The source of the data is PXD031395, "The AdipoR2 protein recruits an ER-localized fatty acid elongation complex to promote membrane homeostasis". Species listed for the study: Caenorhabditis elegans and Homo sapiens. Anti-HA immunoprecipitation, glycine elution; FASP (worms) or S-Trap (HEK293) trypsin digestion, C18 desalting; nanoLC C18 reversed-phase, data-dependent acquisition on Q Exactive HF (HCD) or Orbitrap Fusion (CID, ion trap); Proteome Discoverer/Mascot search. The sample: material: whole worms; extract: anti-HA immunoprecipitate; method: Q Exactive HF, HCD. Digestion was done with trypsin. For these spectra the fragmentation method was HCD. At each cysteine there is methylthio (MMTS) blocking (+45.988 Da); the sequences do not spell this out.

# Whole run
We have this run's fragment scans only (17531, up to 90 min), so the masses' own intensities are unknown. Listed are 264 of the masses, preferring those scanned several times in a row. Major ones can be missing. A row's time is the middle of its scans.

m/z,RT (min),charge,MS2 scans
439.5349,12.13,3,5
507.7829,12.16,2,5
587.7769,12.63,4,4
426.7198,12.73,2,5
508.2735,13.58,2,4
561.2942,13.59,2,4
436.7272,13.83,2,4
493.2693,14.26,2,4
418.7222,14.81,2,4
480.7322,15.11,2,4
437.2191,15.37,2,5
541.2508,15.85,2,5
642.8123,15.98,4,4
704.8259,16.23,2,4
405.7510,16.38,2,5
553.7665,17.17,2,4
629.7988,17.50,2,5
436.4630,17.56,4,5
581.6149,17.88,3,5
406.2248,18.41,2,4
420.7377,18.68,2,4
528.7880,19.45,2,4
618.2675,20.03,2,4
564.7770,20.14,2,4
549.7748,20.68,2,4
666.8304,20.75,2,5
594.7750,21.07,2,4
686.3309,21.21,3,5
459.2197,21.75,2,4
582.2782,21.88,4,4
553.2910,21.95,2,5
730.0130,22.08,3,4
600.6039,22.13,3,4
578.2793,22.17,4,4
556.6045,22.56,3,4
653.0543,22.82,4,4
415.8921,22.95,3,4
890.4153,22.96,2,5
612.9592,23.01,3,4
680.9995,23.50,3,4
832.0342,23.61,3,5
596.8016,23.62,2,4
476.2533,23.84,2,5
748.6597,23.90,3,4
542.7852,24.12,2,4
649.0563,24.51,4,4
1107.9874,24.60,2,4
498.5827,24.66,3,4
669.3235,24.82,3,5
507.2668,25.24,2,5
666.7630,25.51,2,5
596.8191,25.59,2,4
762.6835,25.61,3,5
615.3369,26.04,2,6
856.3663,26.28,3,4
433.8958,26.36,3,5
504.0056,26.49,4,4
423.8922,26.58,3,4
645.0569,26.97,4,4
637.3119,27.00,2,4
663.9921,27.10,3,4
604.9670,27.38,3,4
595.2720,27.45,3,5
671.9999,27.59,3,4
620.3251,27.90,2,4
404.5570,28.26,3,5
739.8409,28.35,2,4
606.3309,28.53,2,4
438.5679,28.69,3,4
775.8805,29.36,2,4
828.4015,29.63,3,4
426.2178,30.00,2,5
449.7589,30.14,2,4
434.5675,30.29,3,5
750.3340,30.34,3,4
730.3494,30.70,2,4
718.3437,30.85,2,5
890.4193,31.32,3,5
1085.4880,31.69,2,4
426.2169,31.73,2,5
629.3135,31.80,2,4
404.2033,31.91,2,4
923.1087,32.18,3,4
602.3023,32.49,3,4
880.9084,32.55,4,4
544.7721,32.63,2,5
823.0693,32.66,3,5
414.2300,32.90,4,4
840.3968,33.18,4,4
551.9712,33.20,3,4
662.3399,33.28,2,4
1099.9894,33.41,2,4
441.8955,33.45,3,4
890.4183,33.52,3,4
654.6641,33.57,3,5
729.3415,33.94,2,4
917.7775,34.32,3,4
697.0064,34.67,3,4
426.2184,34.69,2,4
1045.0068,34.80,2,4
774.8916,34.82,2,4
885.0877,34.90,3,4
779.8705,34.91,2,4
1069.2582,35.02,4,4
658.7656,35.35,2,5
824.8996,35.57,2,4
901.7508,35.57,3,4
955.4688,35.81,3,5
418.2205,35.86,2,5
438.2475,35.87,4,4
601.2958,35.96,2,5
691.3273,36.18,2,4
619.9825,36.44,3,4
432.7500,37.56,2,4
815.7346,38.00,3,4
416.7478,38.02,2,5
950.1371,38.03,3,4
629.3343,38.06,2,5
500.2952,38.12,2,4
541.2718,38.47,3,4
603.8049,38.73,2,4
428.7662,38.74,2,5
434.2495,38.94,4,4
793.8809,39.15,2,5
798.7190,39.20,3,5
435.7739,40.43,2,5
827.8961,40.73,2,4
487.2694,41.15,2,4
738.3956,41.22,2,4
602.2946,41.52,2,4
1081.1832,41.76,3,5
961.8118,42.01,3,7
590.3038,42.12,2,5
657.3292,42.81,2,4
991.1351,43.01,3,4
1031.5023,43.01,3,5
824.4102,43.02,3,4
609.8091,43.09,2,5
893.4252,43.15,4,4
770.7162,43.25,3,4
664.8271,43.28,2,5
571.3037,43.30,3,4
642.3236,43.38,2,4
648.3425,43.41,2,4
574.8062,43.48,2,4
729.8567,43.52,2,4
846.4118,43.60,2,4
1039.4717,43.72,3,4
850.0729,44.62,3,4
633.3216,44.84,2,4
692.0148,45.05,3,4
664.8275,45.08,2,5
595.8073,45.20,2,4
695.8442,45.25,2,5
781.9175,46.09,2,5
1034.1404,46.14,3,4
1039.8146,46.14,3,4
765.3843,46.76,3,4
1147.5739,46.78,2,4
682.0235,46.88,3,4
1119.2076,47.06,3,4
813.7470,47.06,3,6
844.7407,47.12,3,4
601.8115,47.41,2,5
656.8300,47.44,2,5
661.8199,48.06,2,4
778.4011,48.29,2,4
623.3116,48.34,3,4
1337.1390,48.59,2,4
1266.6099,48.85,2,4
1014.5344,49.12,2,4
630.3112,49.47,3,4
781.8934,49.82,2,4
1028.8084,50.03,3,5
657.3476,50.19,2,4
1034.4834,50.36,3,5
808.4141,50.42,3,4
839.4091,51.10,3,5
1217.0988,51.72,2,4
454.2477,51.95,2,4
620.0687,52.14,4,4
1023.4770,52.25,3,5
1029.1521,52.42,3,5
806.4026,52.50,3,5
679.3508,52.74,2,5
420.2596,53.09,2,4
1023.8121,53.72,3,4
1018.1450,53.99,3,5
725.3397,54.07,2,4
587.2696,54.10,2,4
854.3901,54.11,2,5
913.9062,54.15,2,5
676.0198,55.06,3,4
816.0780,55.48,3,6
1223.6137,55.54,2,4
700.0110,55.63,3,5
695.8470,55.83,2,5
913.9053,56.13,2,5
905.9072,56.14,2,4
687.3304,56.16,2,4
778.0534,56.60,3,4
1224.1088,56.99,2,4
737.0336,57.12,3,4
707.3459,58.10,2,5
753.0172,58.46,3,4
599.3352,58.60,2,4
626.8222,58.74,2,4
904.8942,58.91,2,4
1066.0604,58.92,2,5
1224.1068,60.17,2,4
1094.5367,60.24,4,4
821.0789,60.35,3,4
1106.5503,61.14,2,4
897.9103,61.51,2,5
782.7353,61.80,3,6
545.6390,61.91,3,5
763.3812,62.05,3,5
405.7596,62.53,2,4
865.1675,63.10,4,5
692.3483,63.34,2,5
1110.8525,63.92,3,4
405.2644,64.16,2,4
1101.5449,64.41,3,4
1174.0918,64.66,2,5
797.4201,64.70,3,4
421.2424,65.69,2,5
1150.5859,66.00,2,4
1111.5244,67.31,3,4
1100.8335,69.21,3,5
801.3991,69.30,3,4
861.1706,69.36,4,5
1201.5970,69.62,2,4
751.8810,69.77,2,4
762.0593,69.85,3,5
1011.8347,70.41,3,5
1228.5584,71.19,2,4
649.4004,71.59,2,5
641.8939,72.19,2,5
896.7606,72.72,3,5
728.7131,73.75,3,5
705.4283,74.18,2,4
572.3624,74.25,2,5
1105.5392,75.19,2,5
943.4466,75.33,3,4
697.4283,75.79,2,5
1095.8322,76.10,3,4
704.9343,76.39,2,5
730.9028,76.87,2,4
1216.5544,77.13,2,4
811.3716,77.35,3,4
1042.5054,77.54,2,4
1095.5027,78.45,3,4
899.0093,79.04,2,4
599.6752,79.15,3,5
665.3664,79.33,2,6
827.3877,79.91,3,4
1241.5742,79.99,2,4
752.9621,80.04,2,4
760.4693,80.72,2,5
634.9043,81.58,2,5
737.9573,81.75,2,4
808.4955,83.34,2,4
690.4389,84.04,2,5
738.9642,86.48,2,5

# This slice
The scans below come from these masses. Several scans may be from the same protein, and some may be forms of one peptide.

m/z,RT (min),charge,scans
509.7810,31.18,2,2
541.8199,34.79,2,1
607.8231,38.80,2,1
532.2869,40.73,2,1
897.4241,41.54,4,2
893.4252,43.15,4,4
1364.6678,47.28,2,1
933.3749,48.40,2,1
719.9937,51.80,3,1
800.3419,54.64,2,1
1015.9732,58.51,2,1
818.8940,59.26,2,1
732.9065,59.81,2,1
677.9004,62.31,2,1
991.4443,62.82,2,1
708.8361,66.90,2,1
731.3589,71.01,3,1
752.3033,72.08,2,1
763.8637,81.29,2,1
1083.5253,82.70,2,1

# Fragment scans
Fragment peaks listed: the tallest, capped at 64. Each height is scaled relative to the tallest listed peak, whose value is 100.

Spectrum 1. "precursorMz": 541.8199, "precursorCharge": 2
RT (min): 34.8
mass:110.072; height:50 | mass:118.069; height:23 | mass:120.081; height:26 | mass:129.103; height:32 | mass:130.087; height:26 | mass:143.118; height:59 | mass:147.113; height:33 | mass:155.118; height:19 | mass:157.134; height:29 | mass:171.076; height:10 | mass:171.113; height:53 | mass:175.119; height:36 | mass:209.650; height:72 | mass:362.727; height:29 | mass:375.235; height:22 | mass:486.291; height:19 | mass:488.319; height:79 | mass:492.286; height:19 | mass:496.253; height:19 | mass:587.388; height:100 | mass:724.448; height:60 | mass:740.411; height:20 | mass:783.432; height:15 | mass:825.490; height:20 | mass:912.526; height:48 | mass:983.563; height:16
Possible peptides:
- VASTHVLSLR, probability 99%
Protein: Vitellogenin-6 (vit-6, P18948, Caenorhabditis elegans)
Interpreted peaks:
  587.388 y5
  488.319 y4
  724.448 y6
  143.118 a2
  171.113 b2
  110.072 imm H
  912.526 y8
  175.119 y1
  362.727 y6^2
  375.235 y3
  825.490 y7
  492.286 y9^2
  496.253 b5
  983.563 y9

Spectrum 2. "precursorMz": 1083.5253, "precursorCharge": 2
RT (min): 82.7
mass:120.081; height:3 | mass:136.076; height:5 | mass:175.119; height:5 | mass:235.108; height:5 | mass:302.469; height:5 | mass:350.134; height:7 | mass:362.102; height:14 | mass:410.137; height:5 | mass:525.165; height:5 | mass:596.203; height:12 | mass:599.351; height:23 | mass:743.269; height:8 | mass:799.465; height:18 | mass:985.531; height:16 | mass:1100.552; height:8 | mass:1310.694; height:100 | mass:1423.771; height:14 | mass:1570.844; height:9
Possible peptides:
- DMDYAFLPIDADSIPEVVR, probability 99%
Protein: Vitellogenin-6 (vit-6, P18948, Caenorhabditis elegans)
Interpreted peaks:
  1310.694 y12
  599.351 y5
  799.465 y7
  985.531 y9
  1423.771 y13
  362.102 b3
  596.203 b5
  1570.844 y14
  743.269 b6
  1100.552 y10
  350.134 int. DYA
  175.119 y1
  410.137 int. MDY
  525.165 b4
  136.076 imm Y
  235.108 int. YA
  120.081 imm F

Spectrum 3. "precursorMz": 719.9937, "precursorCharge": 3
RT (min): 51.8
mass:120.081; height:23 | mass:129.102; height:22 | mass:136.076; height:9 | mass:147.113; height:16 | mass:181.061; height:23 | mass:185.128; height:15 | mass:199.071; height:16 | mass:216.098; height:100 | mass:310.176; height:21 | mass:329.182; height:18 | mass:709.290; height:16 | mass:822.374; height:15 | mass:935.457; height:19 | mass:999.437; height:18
Possible peptides:
- SQLALSGDYSHCANQNIYK, probability 90%
Protein: C-type LECtin (hrg-11.2, Q19853, Caenorhabditis elegans)
Interpreted peaks:
  216.098 b2
  129.102 y1-H2O
  310.176 y2
  999.437 y8
  329.182 b3
  147.113 y1
  199.071 b2-NH3
  185.128 int. LA
  136.076 imm Y

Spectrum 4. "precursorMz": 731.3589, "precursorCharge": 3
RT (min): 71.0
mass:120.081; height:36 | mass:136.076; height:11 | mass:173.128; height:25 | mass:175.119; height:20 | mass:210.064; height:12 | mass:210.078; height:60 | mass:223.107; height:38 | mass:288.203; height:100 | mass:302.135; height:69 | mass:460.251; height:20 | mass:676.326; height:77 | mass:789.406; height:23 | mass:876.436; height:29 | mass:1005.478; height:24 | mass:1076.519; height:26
Possible peptides:
- SDVITVEGPAFAESISEGDIR, probability 90%
Protein: Dihydrolipoyllysine-residue succinyltransferase component of 2-oxoglutarate dehydrogenase complex, mitochondrial (dlst-1, O45148, Caenorhabditis elegans)
Interpreted peaks:
  288.203 y2
  676.326 y6
  302.135 b3
  120.081 imm F
  876.436 y8
  1076.519 y10
  1005.478 y9
  789.406 y7
  175.119 y1
  460.251 y4

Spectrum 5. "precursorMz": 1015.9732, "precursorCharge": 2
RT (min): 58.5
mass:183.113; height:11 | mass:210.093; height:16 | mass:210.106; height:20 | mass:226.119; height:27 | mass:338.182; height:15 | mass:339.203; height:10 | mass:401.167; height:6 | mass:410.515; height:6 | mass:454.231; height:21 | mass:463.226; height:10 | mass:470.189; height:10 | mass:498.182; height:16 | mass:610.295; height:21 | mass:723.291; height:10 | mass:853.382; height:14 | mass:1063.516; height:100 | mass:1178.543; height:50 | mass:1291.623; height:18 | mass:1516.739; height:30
Possible peptides:
- IGDDNPQIDPIQDFSSNR, probability 90%
Protein: C-type LECtin (hrg-11.2, Q19853, Caenorhabditis elegans)
Interpreted peaks:
  1063.516 y9
  1178.543 y10
  1516.739 y13
  226.119 int. PQ
  454.231 int. PQID
  610.295 y5
  1291.623 y11
  498.182 b5-NH3
  853.382 y7
  463.226 y4
  723.291 b7-NH3
  339.203 int. PQI
  401.167 b4

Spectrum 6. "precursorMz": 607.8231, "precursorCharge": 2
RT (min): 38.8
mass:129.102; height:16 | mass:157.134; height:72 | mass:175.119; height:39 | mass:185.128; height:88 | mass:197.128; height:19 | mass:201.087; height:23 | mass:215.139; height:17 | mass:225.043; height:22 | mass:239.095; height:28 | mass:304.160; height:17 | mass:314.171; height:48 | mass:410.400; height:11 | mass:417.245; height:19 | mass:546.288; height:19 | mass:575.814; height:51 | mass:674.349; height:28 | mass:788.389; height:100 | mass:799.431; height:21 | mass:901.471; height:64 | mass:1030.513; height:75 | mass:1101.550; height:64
Possible peptides:
- IAELNQEIER, probability 99%
Protein: Lamin-1 (lmn-1, Q21443, Caenorhabditis elegans)
Interpreted peaks:
  788.389 y6
  185.128 b2
  1030.513 y8
  157.134 a2
  1101.550 y9
  901.471 y7
  314.171 b3
  175.119 y1
  674.349 y5
  201.087 int. AE
  546.288 y4
  417.245 y3
  304.160 y2

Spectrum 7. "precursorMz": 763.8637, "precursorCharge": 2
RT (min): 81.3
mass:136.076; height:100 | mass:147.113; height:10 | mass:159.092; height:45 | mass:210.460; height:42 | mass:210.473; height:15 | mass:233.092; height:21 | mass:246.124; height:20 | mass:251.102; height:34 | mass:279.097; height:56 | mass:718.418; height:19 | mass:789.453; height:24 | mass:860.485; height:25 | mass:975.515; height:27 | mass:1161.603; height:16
Possible peptides:
- YDSWDAAMVDLLK, probability 99%
Protein: C-type LECtin (hrg-11.2, Q19853, Caenorhabditis elegans)
Interpreted peaks:
  136.076 imm Y
  279.097 b2
  159.092 imm W
  251.102 a2
  975.515 y9
  860.485 y8
  789.453 y7
  718.418 y6
  1161.603 y10
  147.113 y1

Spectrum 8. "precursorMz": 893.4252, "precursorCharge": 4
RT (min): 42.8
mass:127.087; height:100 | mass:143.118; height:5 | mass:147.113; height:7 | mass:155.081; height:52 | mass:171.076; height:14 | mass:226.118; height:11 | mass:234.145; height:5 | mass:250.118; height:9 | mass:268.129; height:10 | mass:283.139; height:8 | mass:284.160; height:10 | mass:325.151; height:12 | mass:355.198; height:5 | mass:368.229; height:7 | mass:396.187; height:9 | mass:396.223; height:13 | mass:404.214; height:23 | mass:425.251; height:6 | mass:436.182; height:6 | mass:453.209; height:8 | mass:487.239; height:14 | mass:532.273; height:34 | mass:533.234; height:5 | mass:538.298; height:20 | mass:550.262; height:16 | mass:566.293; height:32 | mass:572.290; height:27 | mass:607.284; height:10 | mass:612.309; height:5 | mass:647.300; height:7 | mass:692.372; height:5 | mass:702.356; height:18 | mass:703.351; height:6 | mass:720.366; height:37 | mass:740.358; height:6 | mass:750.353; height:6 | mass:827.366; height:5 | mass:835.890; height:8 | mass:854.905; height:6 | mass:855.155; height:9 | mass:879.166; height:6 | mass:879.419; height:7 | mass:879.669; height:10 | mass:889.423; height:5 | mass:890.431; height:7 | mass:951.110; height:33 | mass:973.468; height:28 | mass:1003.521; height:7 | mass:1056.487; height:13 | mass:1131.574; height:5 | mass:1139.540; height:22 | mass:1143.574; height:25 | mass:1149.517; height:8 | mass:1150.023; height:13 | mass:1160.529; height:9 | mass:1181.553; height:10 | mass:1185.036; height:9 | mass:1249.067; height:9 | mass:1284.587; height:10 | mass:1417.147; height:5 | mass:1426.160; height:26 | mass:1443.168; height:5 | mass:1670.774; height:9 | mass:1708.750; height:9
Possible peptides: unknown

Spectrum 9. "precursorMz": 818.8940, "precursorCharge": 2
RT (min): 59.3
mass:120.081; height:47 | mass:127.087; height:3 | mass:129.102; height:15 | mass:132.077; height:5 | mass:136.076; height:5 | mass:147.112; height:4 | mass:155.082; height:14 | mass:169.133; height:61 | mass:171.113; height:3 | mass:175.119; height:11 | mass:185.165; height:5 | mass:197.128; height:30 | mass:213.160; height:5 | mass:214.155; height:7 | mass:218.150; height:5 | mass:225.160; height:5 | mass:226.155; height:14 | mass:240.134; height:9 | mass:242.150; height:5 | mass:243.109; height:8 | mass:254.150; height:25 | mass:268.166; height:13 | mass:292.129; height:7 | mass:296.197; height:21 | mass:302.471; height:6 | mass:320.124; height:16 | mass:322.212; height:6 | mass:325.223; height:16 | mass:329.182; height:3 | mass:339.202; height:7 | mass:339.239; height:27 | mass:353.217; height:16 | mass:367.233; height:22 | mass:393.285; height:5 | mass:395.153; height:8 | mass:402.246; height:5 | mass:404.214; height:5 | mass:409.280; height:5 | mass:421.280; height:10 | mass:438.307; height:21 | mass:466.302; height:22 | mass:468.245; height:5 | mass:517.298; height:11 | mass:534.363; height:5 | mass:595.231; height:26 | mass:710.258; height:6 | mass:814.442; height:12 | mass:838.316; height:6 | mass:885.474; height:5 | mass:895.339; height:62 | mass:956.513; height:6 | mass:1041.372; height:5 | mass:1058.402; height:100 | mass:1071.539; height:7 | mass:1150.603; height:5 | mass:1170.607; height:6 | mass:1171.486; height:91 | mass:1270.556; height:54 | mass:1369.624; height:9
Possible peptides:
- LGPVVIYGQDAECAR, probability 99%
Protein: Large ribosomal subunit protein uL4 (rpl-4, O02056, Caenorhabditis elegans)
Interpreted peaks:
  1058.402 y9
  1171.486 y10
  895.339 y8
  169.133 int. PV-CO
  1270.556 y11
  197.128 int. PV
  339.239 a4
  595.231 y5
  254.150 int. GPV
  367.233 b4
  466.302 b5
  296.197 int. PVV
  438.307 a5
  353.217 int. GPVV
  155.082 int. GP
  268.166 b3
  175.119 y1
  1369.624 y12
  395.153 y3
  710.258 y6
  838.316 y7
  136.076 imm Y
  185.165 int. VI-CO
  409.280 int. PVVI
  213.160 int. VI
  1041.372 y9-NH3
  127.087 int. GP-CO
  171.113 b2

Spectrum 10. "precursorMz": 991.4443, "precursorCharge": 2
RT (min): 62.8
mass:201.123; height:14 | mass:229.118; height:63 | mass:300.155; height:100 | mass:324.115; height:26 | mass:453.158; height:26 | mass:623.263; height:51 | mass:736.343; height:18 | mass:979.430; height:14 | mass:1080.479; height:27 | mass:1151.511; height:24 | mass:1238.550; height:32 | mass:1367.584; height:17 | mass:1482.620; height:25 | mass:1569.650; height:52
Possible peptides:
- IDALSDESATNEIGIECR, probability 99%
Protein: Nop domain-containing protein (nol-58, O45012, Caenorhabditis elegans)
Interpreted peaks:
  300.155 b3
  229.118 b2
  1569.650 y14
  623.263 y5
  1238.550 y11
  1080.479 y9
  453.158 y3
  324.115 y2
  1482.620 y13
  1151.511 y10
  736.343 y6
  1367.584 y12
  201.123 a2
  979.430 y8

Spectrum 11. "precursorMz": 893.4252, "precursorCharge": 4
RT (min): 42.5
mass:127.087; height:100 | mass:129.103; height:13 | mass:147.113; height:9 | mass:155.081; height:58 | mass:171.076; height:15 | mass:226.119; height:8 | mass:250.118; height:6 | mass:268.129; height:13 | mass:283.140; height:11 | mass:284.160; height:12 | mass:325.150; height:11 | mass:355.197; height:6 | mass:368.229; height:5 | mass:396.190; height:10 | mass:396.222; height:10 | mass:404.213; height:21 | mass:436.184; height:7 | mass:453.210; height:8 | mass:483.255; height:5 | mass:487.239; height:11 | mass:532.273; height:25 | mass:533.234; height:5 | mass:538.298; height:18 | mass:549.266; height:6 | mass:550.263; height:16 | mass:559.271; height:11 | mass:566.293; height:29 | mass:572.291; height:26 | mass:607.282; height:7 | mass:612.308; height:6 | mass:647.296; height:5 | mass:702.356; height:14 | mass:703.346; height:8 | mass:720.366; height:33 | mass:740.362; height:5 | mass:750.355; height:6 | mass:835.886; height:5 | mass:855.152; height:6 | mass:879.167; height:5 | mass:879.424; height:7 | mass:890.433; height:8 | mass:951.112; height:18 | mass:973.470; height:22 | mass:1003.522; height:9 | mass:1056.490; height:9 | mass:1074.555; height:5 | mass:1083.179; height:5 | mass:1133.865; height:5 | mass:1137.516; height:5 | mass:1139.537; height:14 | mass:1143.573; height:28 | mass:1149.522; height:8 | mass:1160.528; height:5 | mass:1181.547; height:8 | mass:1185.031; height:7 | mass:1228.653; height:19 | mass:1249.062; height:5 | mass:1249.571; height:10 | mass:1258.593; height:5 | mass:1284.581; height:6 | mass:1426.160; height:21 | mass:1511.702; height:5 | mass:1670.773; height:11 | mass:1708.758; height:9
Possible peptides: no reliable match

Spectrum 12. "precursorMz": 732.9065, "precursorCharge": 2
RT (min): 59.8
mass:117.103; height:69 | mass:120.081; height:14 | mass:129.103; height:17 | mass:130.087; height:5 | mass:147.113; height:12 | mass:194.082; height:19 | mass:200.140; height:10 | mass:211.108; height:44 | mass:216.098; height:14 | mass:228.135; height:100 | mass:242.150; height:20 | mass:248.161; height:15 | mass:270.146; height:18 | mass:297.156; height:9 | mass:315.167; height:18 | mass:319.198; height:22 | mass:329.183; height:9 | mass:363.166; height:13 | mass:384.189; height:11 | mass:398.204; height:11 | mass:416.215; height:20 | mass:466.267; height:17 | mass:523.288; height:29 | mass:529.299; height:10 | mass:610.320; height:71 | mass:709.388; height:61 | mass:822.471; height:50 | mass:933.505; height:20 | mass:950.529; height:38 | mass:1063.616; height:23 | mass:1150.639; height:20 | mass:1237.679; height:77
Possible peptides:
- VQSSLQIVSGFATK, probability 99%
Protein: C-type LECtin (hrg-11.2, Q19853, Caenorhabditis elegans)
Interpreted peaks:
  228.135 b2
  1237.679 y12
  610.320 y6
  709.388 y7
  822.471 y8
  211.108 b2-NH3
  950.529 y9
  523.288 y5
  1063.616 y10
  319.198 y3
  416.215 int. QSSL
  242.150 int. LQ
  1150.639 y11
  933.505 y9-NH3
  315.167 b3
  129.103 y1-H2O
  466.267 y4
  248.161 y2
  216.098 int. QS
  120.081 imm F
  363.166 int. SGFA
  147.113 y1
  384.189 b4-H2O
  200.140 a2
  329.183 int. SLQ
  297.156 b3-H2O
  130.087 y1-NH3

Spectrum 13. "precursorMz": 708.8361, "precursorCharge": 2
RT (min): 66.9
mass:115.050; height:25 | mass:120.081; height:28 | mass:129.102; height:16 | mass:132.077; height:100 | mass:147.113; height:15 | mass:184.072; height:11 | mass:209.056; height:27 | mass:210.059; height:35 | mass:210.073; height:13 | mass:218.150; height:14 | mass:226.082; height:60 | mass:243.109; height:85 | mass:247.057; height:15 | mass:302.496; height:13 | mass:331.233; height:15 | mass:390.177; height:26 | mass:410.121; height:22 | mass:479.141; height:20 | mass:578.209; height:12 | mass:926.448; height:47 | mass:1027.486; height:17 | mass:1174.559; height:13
Possible peptides:
- NQFTPCYSVLAK, probability 99%
Protein: Vitellogenin-6 (vit-6, P18948, Caenorhabditis elegans)
Interpreted peaks:
  243.109 b2
  226.082 b2-NH3
  926.448 y8
  120.081 imm F
  390.177 b3
  410.121 int. PCY
  1027.486 y9
  129.102 y1-H2O
  147.113 y1
  331.233 y3
  247.057 int. PC
  218.150 y2
  1174.559 y10

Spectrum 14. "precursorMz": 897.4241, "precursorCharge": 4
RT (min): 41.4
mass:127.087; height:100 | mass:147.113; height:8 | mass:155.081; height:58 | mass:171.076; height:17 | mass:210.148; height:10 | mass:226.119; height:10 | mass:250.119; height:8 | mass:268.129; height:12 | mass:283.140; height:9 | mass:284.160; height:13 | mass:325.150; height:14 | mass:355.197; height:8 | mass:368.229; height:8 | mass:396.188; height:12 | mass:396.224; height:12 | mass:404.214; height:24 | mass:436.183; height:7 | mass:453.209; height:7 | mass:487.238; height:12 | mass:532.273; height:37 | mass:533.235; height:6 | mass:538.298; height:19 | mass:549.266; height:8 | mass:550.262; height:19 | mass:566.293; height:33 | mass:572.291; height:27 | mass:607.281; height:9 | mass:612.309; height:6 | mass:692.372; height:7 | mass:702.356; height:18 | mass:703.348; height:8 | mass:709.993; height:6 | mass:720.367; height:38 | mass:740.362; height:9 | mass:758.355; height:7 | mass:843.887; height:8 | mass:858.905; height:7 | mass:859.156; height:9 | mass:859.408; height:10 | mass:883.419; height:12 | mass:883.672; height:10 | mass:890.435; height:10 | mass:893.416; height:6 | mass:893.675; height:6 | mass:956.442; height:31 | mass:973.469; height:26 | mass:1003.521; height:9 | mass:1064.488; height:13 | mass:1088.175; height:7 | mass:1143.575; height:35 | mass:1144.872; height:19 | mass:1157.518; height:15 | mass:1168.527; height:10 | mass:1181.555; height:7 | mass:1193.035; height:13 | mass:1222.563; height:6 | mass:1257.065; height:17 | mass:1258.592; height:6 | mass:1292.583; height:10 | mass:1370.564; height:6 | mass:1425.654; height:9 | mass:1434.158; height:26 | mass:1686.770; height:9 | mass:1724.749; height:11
Possible peptides:
- GPP[Oxidation]GPQGLP[Oxidation]GLAGTAGEP[Oxidation]GRDGNPGSDGLP[Oxidation]GRDGSP[Oxidation]GGK, probability 10%
- GPP[Oxidation]GPQGLP[Oxidation]GLAGTAGEP[Oxidation]GRDGNP[Oxidation]GSDGLP[Oxidation]GRDGSPGGK, probability 10%
- GPP[Oxidation]GPQGLP[Oxidation]GLAGTAGEP[Oxidation]GRDGNP[Oxidation]GSDGLPGRDGSP[Oxidation]GGK, probability 10%
- GPP[Oxidation]GPQGLP[Oxidation]GLAGTAGEPGRDGNP[Oxidation]GSDGLP[Oxidation]GRDGSP[Oxidation]GGK, probability 10%
- another sequence or form, probability 60%
Protein: Collagen alpha-1(III) chain (COL3A1, P02461, Homo sapiens), if the peptide is right
Interpreted peaks (best match):
  127.087 a2
  155.081 b2
  720.367 b8
  566.293 int. P[Oxidation]GPQGL
  956.442 y31^3
  1434.158 y31^2
  1144.872 y37^3
  550.262 b6
  702.356 b8-H2O
  171.076 int. P[Oxidation]G
  1257.065 y27^2
  325.150 b4
  284.160 int. GLP[Oxidation]
  396.188 int. P[Oxidation]GPQ
  268.129 b3
  396.224 int. PQGL
  226.119 int. PQ
  859.408 y37^4 M+2
  1292.583 y28^2
  890.435 b10
  283.140 int. GPQ
  607.281 b7
  859.156 y37^4 M+1
  1003.521 b11
  1425.654 y31-NH3^2
  355.197 int. P[Oxidation]GLA
  250.119 b3-H2O
  147.113 y1
  858.905 y37^4
  1088.175 y35^3
  692.372 a8
  453.209 int. P[Oxidation]GPQG
  533.235 b6-NH3

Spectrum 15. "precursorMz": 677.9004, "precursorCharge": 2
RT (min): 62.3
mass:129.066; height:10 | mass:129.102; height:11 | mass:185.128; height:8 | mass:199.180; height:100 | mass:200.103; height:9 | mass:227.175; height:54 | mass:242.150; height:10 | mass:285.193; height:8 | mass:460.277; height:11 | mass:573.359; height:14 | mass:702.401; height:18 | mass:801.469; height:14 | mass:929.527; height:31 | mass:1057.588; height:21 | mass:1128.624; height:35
Possible peptides:
- LLAGAGAVEIELAK, probability 99%
Protein: T-complex protein 1 subunit theta (cct-8, Q9N358, Caenorhabditis elegans)
Interpreted peaks:
  199.180 a2
  227.175 b2
  1128.624 y12
  929.527 y9
  1057.588 y11
  702.401 y6
  573.359 y5
  801.469 y7
  460.277 y4
  129.102 y1-H2O
  242.150 int. LAG
  129.066 int. AG
  200.103 int. AGA
  185.128 int. LA

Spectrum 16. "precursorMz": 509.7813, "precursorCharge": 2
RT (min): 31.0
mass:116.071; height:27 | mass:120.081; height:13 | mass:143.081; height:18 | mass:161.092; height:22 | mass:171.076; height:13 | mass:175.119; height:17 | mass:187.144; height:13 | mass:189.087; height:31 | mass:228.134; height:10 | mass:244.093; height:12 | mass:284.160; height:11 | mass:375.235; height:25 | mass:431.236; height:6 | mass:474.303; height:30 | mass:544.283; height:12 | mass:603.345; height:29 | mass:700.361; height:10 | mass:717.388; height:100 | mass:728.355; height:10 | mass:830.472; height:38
Possible peptides:
- STINEVVTR, probability 99%
Protein: Large ribosomal subunit protein eL31 (rpl-31, Q9U332, Caenorhabditis elegans)
Interpreted peaks:
  717.388 y6
  830.472 y7
  189.087 b2
  474.303 y4
  603.345 y5
  375.235 y3
  161.092 a2
  175.119 y1
  171.076 b2-H2O
  244.093 int. NE
  284.160 b3-H2O
  700.361 y6-NH3
  228.134 int. IN

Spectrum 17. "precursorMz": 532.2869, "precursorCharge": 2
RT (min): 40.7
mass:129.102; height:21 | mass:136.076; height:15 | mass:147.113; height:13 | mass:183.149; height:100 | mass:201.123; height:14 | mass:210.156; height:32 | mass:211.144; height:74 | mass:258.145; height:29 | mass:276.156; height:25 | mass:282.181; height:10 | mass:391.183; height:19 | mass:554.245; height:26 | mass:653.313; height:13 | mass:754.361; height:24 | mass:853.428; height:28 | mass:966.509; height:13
Possible peptides:
- PLVTVYDEK, probability 99%
Protein: Large ribosomal subunit protein uL4 (rpl-4, O02056, Caenorhabditis elegans)
Interpreted peaks:
  183.149 a2
  211.144 b2
  258.145 y2-H2O
  853.428 y7
  554.245 y4
  276.156 y2
  754.361 y6
  129.102 y1-H2O
  391.183 y3
  136.076 imm Y
  201.123 int. VT
  966.509 y8
  653.313 y5
  147.113 y1

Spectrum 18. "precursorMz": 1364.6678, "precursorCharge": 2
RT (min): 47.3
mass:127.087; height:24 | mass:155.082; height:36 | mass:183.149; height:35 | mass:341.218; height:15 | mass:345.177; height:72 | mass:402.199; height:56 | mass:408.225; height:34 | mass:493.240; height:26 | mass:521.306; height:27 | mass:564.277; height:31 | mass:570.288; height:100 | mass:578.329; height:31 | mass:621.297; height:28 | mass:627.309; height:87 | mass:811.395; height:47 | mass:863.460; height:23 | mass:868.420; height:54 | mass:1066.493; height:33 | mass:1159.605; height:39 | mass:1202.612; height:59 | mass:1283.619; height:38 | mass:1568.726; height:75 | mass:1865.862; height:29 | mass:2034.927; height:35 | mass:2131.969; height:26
Possible peptides: no reliable match

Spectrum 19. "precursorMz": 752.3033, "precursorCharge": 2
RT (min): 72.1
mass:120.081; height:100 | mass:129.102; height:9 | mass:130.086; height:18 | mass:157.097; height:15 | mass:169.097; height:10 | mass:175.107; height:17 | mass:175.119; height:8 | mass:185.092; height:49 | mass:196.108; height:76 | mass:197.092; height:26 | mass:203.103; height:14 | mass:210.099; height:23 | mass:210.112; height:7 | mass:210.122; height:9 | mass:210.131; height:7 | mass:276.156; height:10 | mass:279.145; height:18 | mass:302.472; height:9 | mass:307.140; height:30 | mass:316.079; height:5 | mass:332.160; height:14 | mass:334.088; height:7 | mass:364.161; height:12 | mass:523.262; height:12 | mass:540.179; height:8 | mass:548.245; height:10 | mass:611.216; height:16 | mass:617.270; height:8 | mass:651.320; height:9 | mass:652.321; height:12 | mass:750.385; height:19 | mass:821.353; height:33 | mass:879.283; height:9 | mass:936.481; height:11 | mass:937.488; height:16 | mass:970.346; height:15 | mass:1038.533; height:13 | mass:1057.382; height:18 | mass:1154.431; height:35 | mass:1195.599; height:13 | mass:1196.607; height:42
Possible peptides:
- TTFPSCPLACDEK, probability 99%
Protein: DUF19 domain-containing protein (nspg-9, O17954, Caenorhabditis elegans)
Interpreted peaks:
  120.081 imm F
  185.092 b2-H2O
  1154.431 y10
  821.353 y7
  1057.382 y9
  130.086 y1-NH3
  175.107 a2
  611.216 y5
  970.346 y8
  332.160 b3-H2O
  203.103 b2
  276.156 y2
  129.102 y1-H2O
  540.179 y4
  334.088 int. PSC
  316.079 int. PSC-H2O

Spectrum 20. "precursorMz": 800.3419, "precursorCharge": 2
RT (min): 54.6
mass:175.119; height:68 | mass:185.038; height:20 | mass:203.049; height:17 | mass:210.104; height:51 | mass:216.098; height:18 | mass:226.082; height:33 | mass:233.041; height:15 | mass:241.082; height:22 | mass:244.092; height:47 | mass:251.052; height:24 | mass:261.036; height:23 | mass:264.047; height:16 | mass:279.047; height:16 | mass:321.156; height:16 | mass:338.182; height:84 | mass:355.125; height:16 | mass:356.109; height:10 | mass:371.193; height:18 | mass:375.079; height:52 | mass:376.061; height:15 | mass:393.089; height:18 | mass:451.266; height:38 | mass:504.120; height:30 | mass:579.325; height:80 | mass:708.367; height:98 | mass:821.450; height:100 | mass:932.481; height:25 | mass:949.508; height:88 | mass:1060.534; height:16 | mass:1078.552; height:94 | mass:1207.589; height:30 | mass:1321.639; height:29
Possible peptides:
- ECNEEQLEQIYR, probability 99%
Protein: Vitellogenin-6 (vit-6, P18948, Caenorhabditis elegans)
Interpreted peaks:
  821.450 y6
  708.367 y5
  1078.552 y8
  949.508 y7
  338.182 y2
  579.325 y4
  175.119 y1
  375.079 b3-H2O
  244.092 int. NE
  451.266 y3
  226.082 int. NE-H2O
  504.120 b4-H2O
  1207.589 y9
  1321.639 y10
  932.481 y7-NH3
  251.052 a2
  261.036 b2-H2O
  393.089 b3
  371.193 int. EQL
  216.098 int. NE-CO
  321.156 y2-NH3
  264.047 int. CN
  1060.534 y8-H2O
  279.047 b2
  376.061 b3-NH3

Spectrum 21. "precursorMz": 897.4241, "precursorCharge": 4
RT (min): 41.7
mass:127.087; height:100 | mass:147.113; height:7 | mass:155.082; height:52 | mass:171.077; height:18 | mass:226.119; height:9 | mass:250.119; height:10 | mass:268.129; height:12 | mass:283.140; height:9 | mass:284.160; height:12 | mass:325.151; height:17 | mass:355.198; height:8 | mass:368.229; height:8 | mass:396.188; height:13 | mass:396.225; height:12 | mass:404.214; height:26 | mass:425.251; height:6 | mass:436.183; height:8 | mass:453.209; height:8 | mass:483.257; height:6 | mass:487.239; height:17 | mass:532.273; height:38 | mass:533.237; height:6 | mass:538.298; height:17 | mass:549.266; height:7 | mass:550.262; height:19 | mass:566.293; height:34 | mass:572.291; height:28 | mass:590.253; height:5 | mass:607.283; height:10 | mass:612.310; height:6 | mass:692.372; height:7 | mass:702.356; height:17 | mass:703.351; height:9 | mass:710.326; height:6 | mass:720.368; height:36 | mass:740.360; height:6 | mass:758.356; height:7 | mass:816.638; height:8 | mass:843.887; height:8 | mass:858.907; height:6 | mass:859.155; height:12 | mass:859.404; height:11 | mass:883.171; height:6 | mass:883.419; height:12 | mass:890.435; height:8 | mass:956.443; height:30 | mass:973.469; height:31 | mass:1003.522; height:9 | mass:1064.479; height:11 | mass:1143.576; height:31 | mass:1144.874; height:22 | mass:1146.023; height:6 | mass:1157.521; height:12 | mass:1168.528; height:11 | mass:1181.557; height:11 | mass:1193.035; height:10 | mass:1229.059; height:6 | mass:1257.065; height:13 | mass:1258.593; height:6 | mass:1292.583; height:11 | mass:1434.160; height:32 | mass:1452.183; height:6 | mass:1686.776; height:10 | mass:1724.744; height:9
Possible peptides:
- GPP[Oxidation]GPQGLP[Oxidation]GLAGTAGEP[Oxidation]GRDGNPGSDGLP[Oxidation]GRDGSP[Oxidation]GGK, probability 10%
- GPP[Oxidation]GPQGLP[Oxidation]GLAGTAGEP[Oxidation]GRDGNP[Oxidation]GSDGLP[Oxidation]GRDGSPGGK, probability 10%
- GPP[Oxidation]GPQGLP[Oxidation]GLAGTAGEP[Oxidation]GRDGNP[Oxidation]GSDGLPGRDGSP[Oxidation]GGK, probability 10%
- GPP[Oxidation]GPQGLP[Oxidation]GLAGTAGEPGRDGNP[Oxidation]GSDGLP[Oxidation]GRDGSP[Oxidation]GGK, probability 10%
- another sequence or form, probability 60%
Protein: Collagen alpha-1(III) chain (COL3A1, P02461, Homo sapiens), if the peptide is right
Interpreted peaks (best match):
  127.087 a2
  155.082 b2
  720.368 b8
  566.293 int. P[Oxidation]GPQGL
  1434.160 y31^2
  956.443 y31^3
  1144.874 y37^3
  550.262 b6
  171.077 int. P[Oxidation]G
  702.356 b8-H2O
  325.151 b4
  1257.065 y27^2
  396.188 int. P[Oxidation]GPQ
  396.225 int. PQGL
  883.419 y38^4 M+1
  268.129 b3
  859.155 y37^4 M+1
  284.160 int. GLP[Oxidation]
  1292.583 y28^2
  859.404 y37^4 M+2
  607.283 b7
  250.119 b3-H2O
  283.140 int. GPQ
  226.119 int. PQ
  1003.522 b11
  453.209 int. P[Oxidation]GPQG
  355.198 int. P[Oxidation]GLA
  890.435 b10
  692.372 a8
  147.113 y1
  533.237 b6-NH3
  883.171 y38^4
  858.907 y37^4
  590.253 b7-NH3

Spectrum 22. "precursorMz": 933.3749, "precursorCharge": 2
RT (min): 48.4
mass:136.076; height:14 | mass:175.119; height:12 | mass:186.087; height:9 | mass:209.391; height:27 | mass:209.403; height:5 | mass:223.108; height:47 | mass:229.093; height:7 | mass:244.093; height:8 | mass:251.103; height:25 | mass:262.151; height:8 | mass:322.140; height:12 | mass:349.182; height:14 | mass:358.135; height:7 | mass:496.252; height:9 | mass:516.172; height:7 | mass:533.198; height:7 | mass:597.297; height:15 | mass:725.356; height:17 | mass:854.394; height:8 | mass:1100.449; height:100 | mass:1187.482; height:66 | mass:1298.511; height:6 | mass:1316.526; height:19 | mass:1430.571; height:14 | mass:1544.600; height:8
Possible peptides:
- SYANNESPCEQTFSSR, probability 99%
Protein: Vitellogenin-6 (vit-6, P18948, Caenorhabditis elegans)
Interpreted peaks:
  1100.449 y9
  1187.482 y10
  223.108 a2
  251.103 b2
  1316.526 y11
  725.356 y6
  597.297 y5
  1430.571 y12
  136.076 imm Y
  349.182 y3
  175.119 y1
  322.140 b3
  496.252 y4
  186.087 int. AN
  1544.600 y13
  854.394 y7
  244.093 int. NE
  262.151 y2
  229.093 int. NN
  358.135 int. NNE
  533.198 b5-NH3
  1298.511 y11-H2O

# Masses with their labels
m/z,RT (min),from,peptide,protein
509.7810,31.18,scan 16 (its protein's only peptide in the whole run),STINEVVTR,rpl-31 (rests on one peptide)
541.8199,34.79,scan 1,VASTHVLSLR,vit-6
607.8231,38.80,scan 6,IAELNQEIER,lmn-1
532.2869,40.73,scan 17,PLVTVYDEK,rpl-4
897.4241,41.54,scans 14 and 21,GPP[Oxidation]GPQGLP[Oxidation]GLAGTAGEP[Oxidation]GRDGNPGSDGLP[Oxidation]GRDGSP[Oxidation]GGK (only a guess),"COL3A1, if the peptide is right"
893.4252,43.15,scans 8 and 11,not assigned,-
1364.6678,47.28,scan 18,not assigned,-
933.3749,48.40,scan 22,SYANNESPCEQTFSSR,vit-6
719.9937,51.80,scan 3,SQLALSGDYSHCANQNIYK,hrg-11.2
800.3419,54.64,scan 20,ECNEEQLEQIYR,vit-6
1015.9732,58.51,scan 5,IGDDNPQIDPIQDFSSNR,hrg-11.2
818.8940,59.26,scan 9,LGPVVIYGQDAECAR,rpl-4
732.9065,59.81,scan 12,VQSSLQIVSGFATK,hrg-11.2
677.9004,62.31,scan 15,LLAGAGAVEIELAK,cct-8
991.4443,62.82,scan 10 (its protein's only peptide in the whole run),IDALSDESATNEIGIECR,nol-58 (rests on one peptide)
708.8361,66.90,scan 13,NQFTPCYSVLAK,vit-6
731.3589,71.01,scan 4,SDVITVEGPAFAESISEGDIR,dlst-1
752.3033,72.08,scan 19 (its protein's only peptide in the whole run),TTFPSCPLACDEK,nspg-9 (rests on one peptide)
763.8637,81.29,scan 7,YDSWDAAMVDLLK,hrg-11.2
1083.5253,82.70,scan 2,DMDYAFLPIDADSIPEVVR,vit-6

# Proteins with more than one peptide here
- Scans 1, 2, 13, 20 and 22: 5 peptides of Vitellogenin-6 (vit-6, P18948, Caenorhabditis elegans). These scans cover residues 383-394, 647-662, 807-825, 912-921 and 1359-1370 of its 1651 residues.
- Scans 3, 5, 7 and 12: 4 peptides of C-type LECtin (hrg-11.2, Q19853, Caenorhabditis elegans). These scans cover residues 478-490, 611-629 and 1358-1389 of its 2229 residues.
- Scans 9 and 17: 2 peptides of Large ribosomal subunit protein uL4 (rpl-4, O02056, Caenorhabditis elegans). These scans cover residues 5-13 and 204-218 of its 345 residues.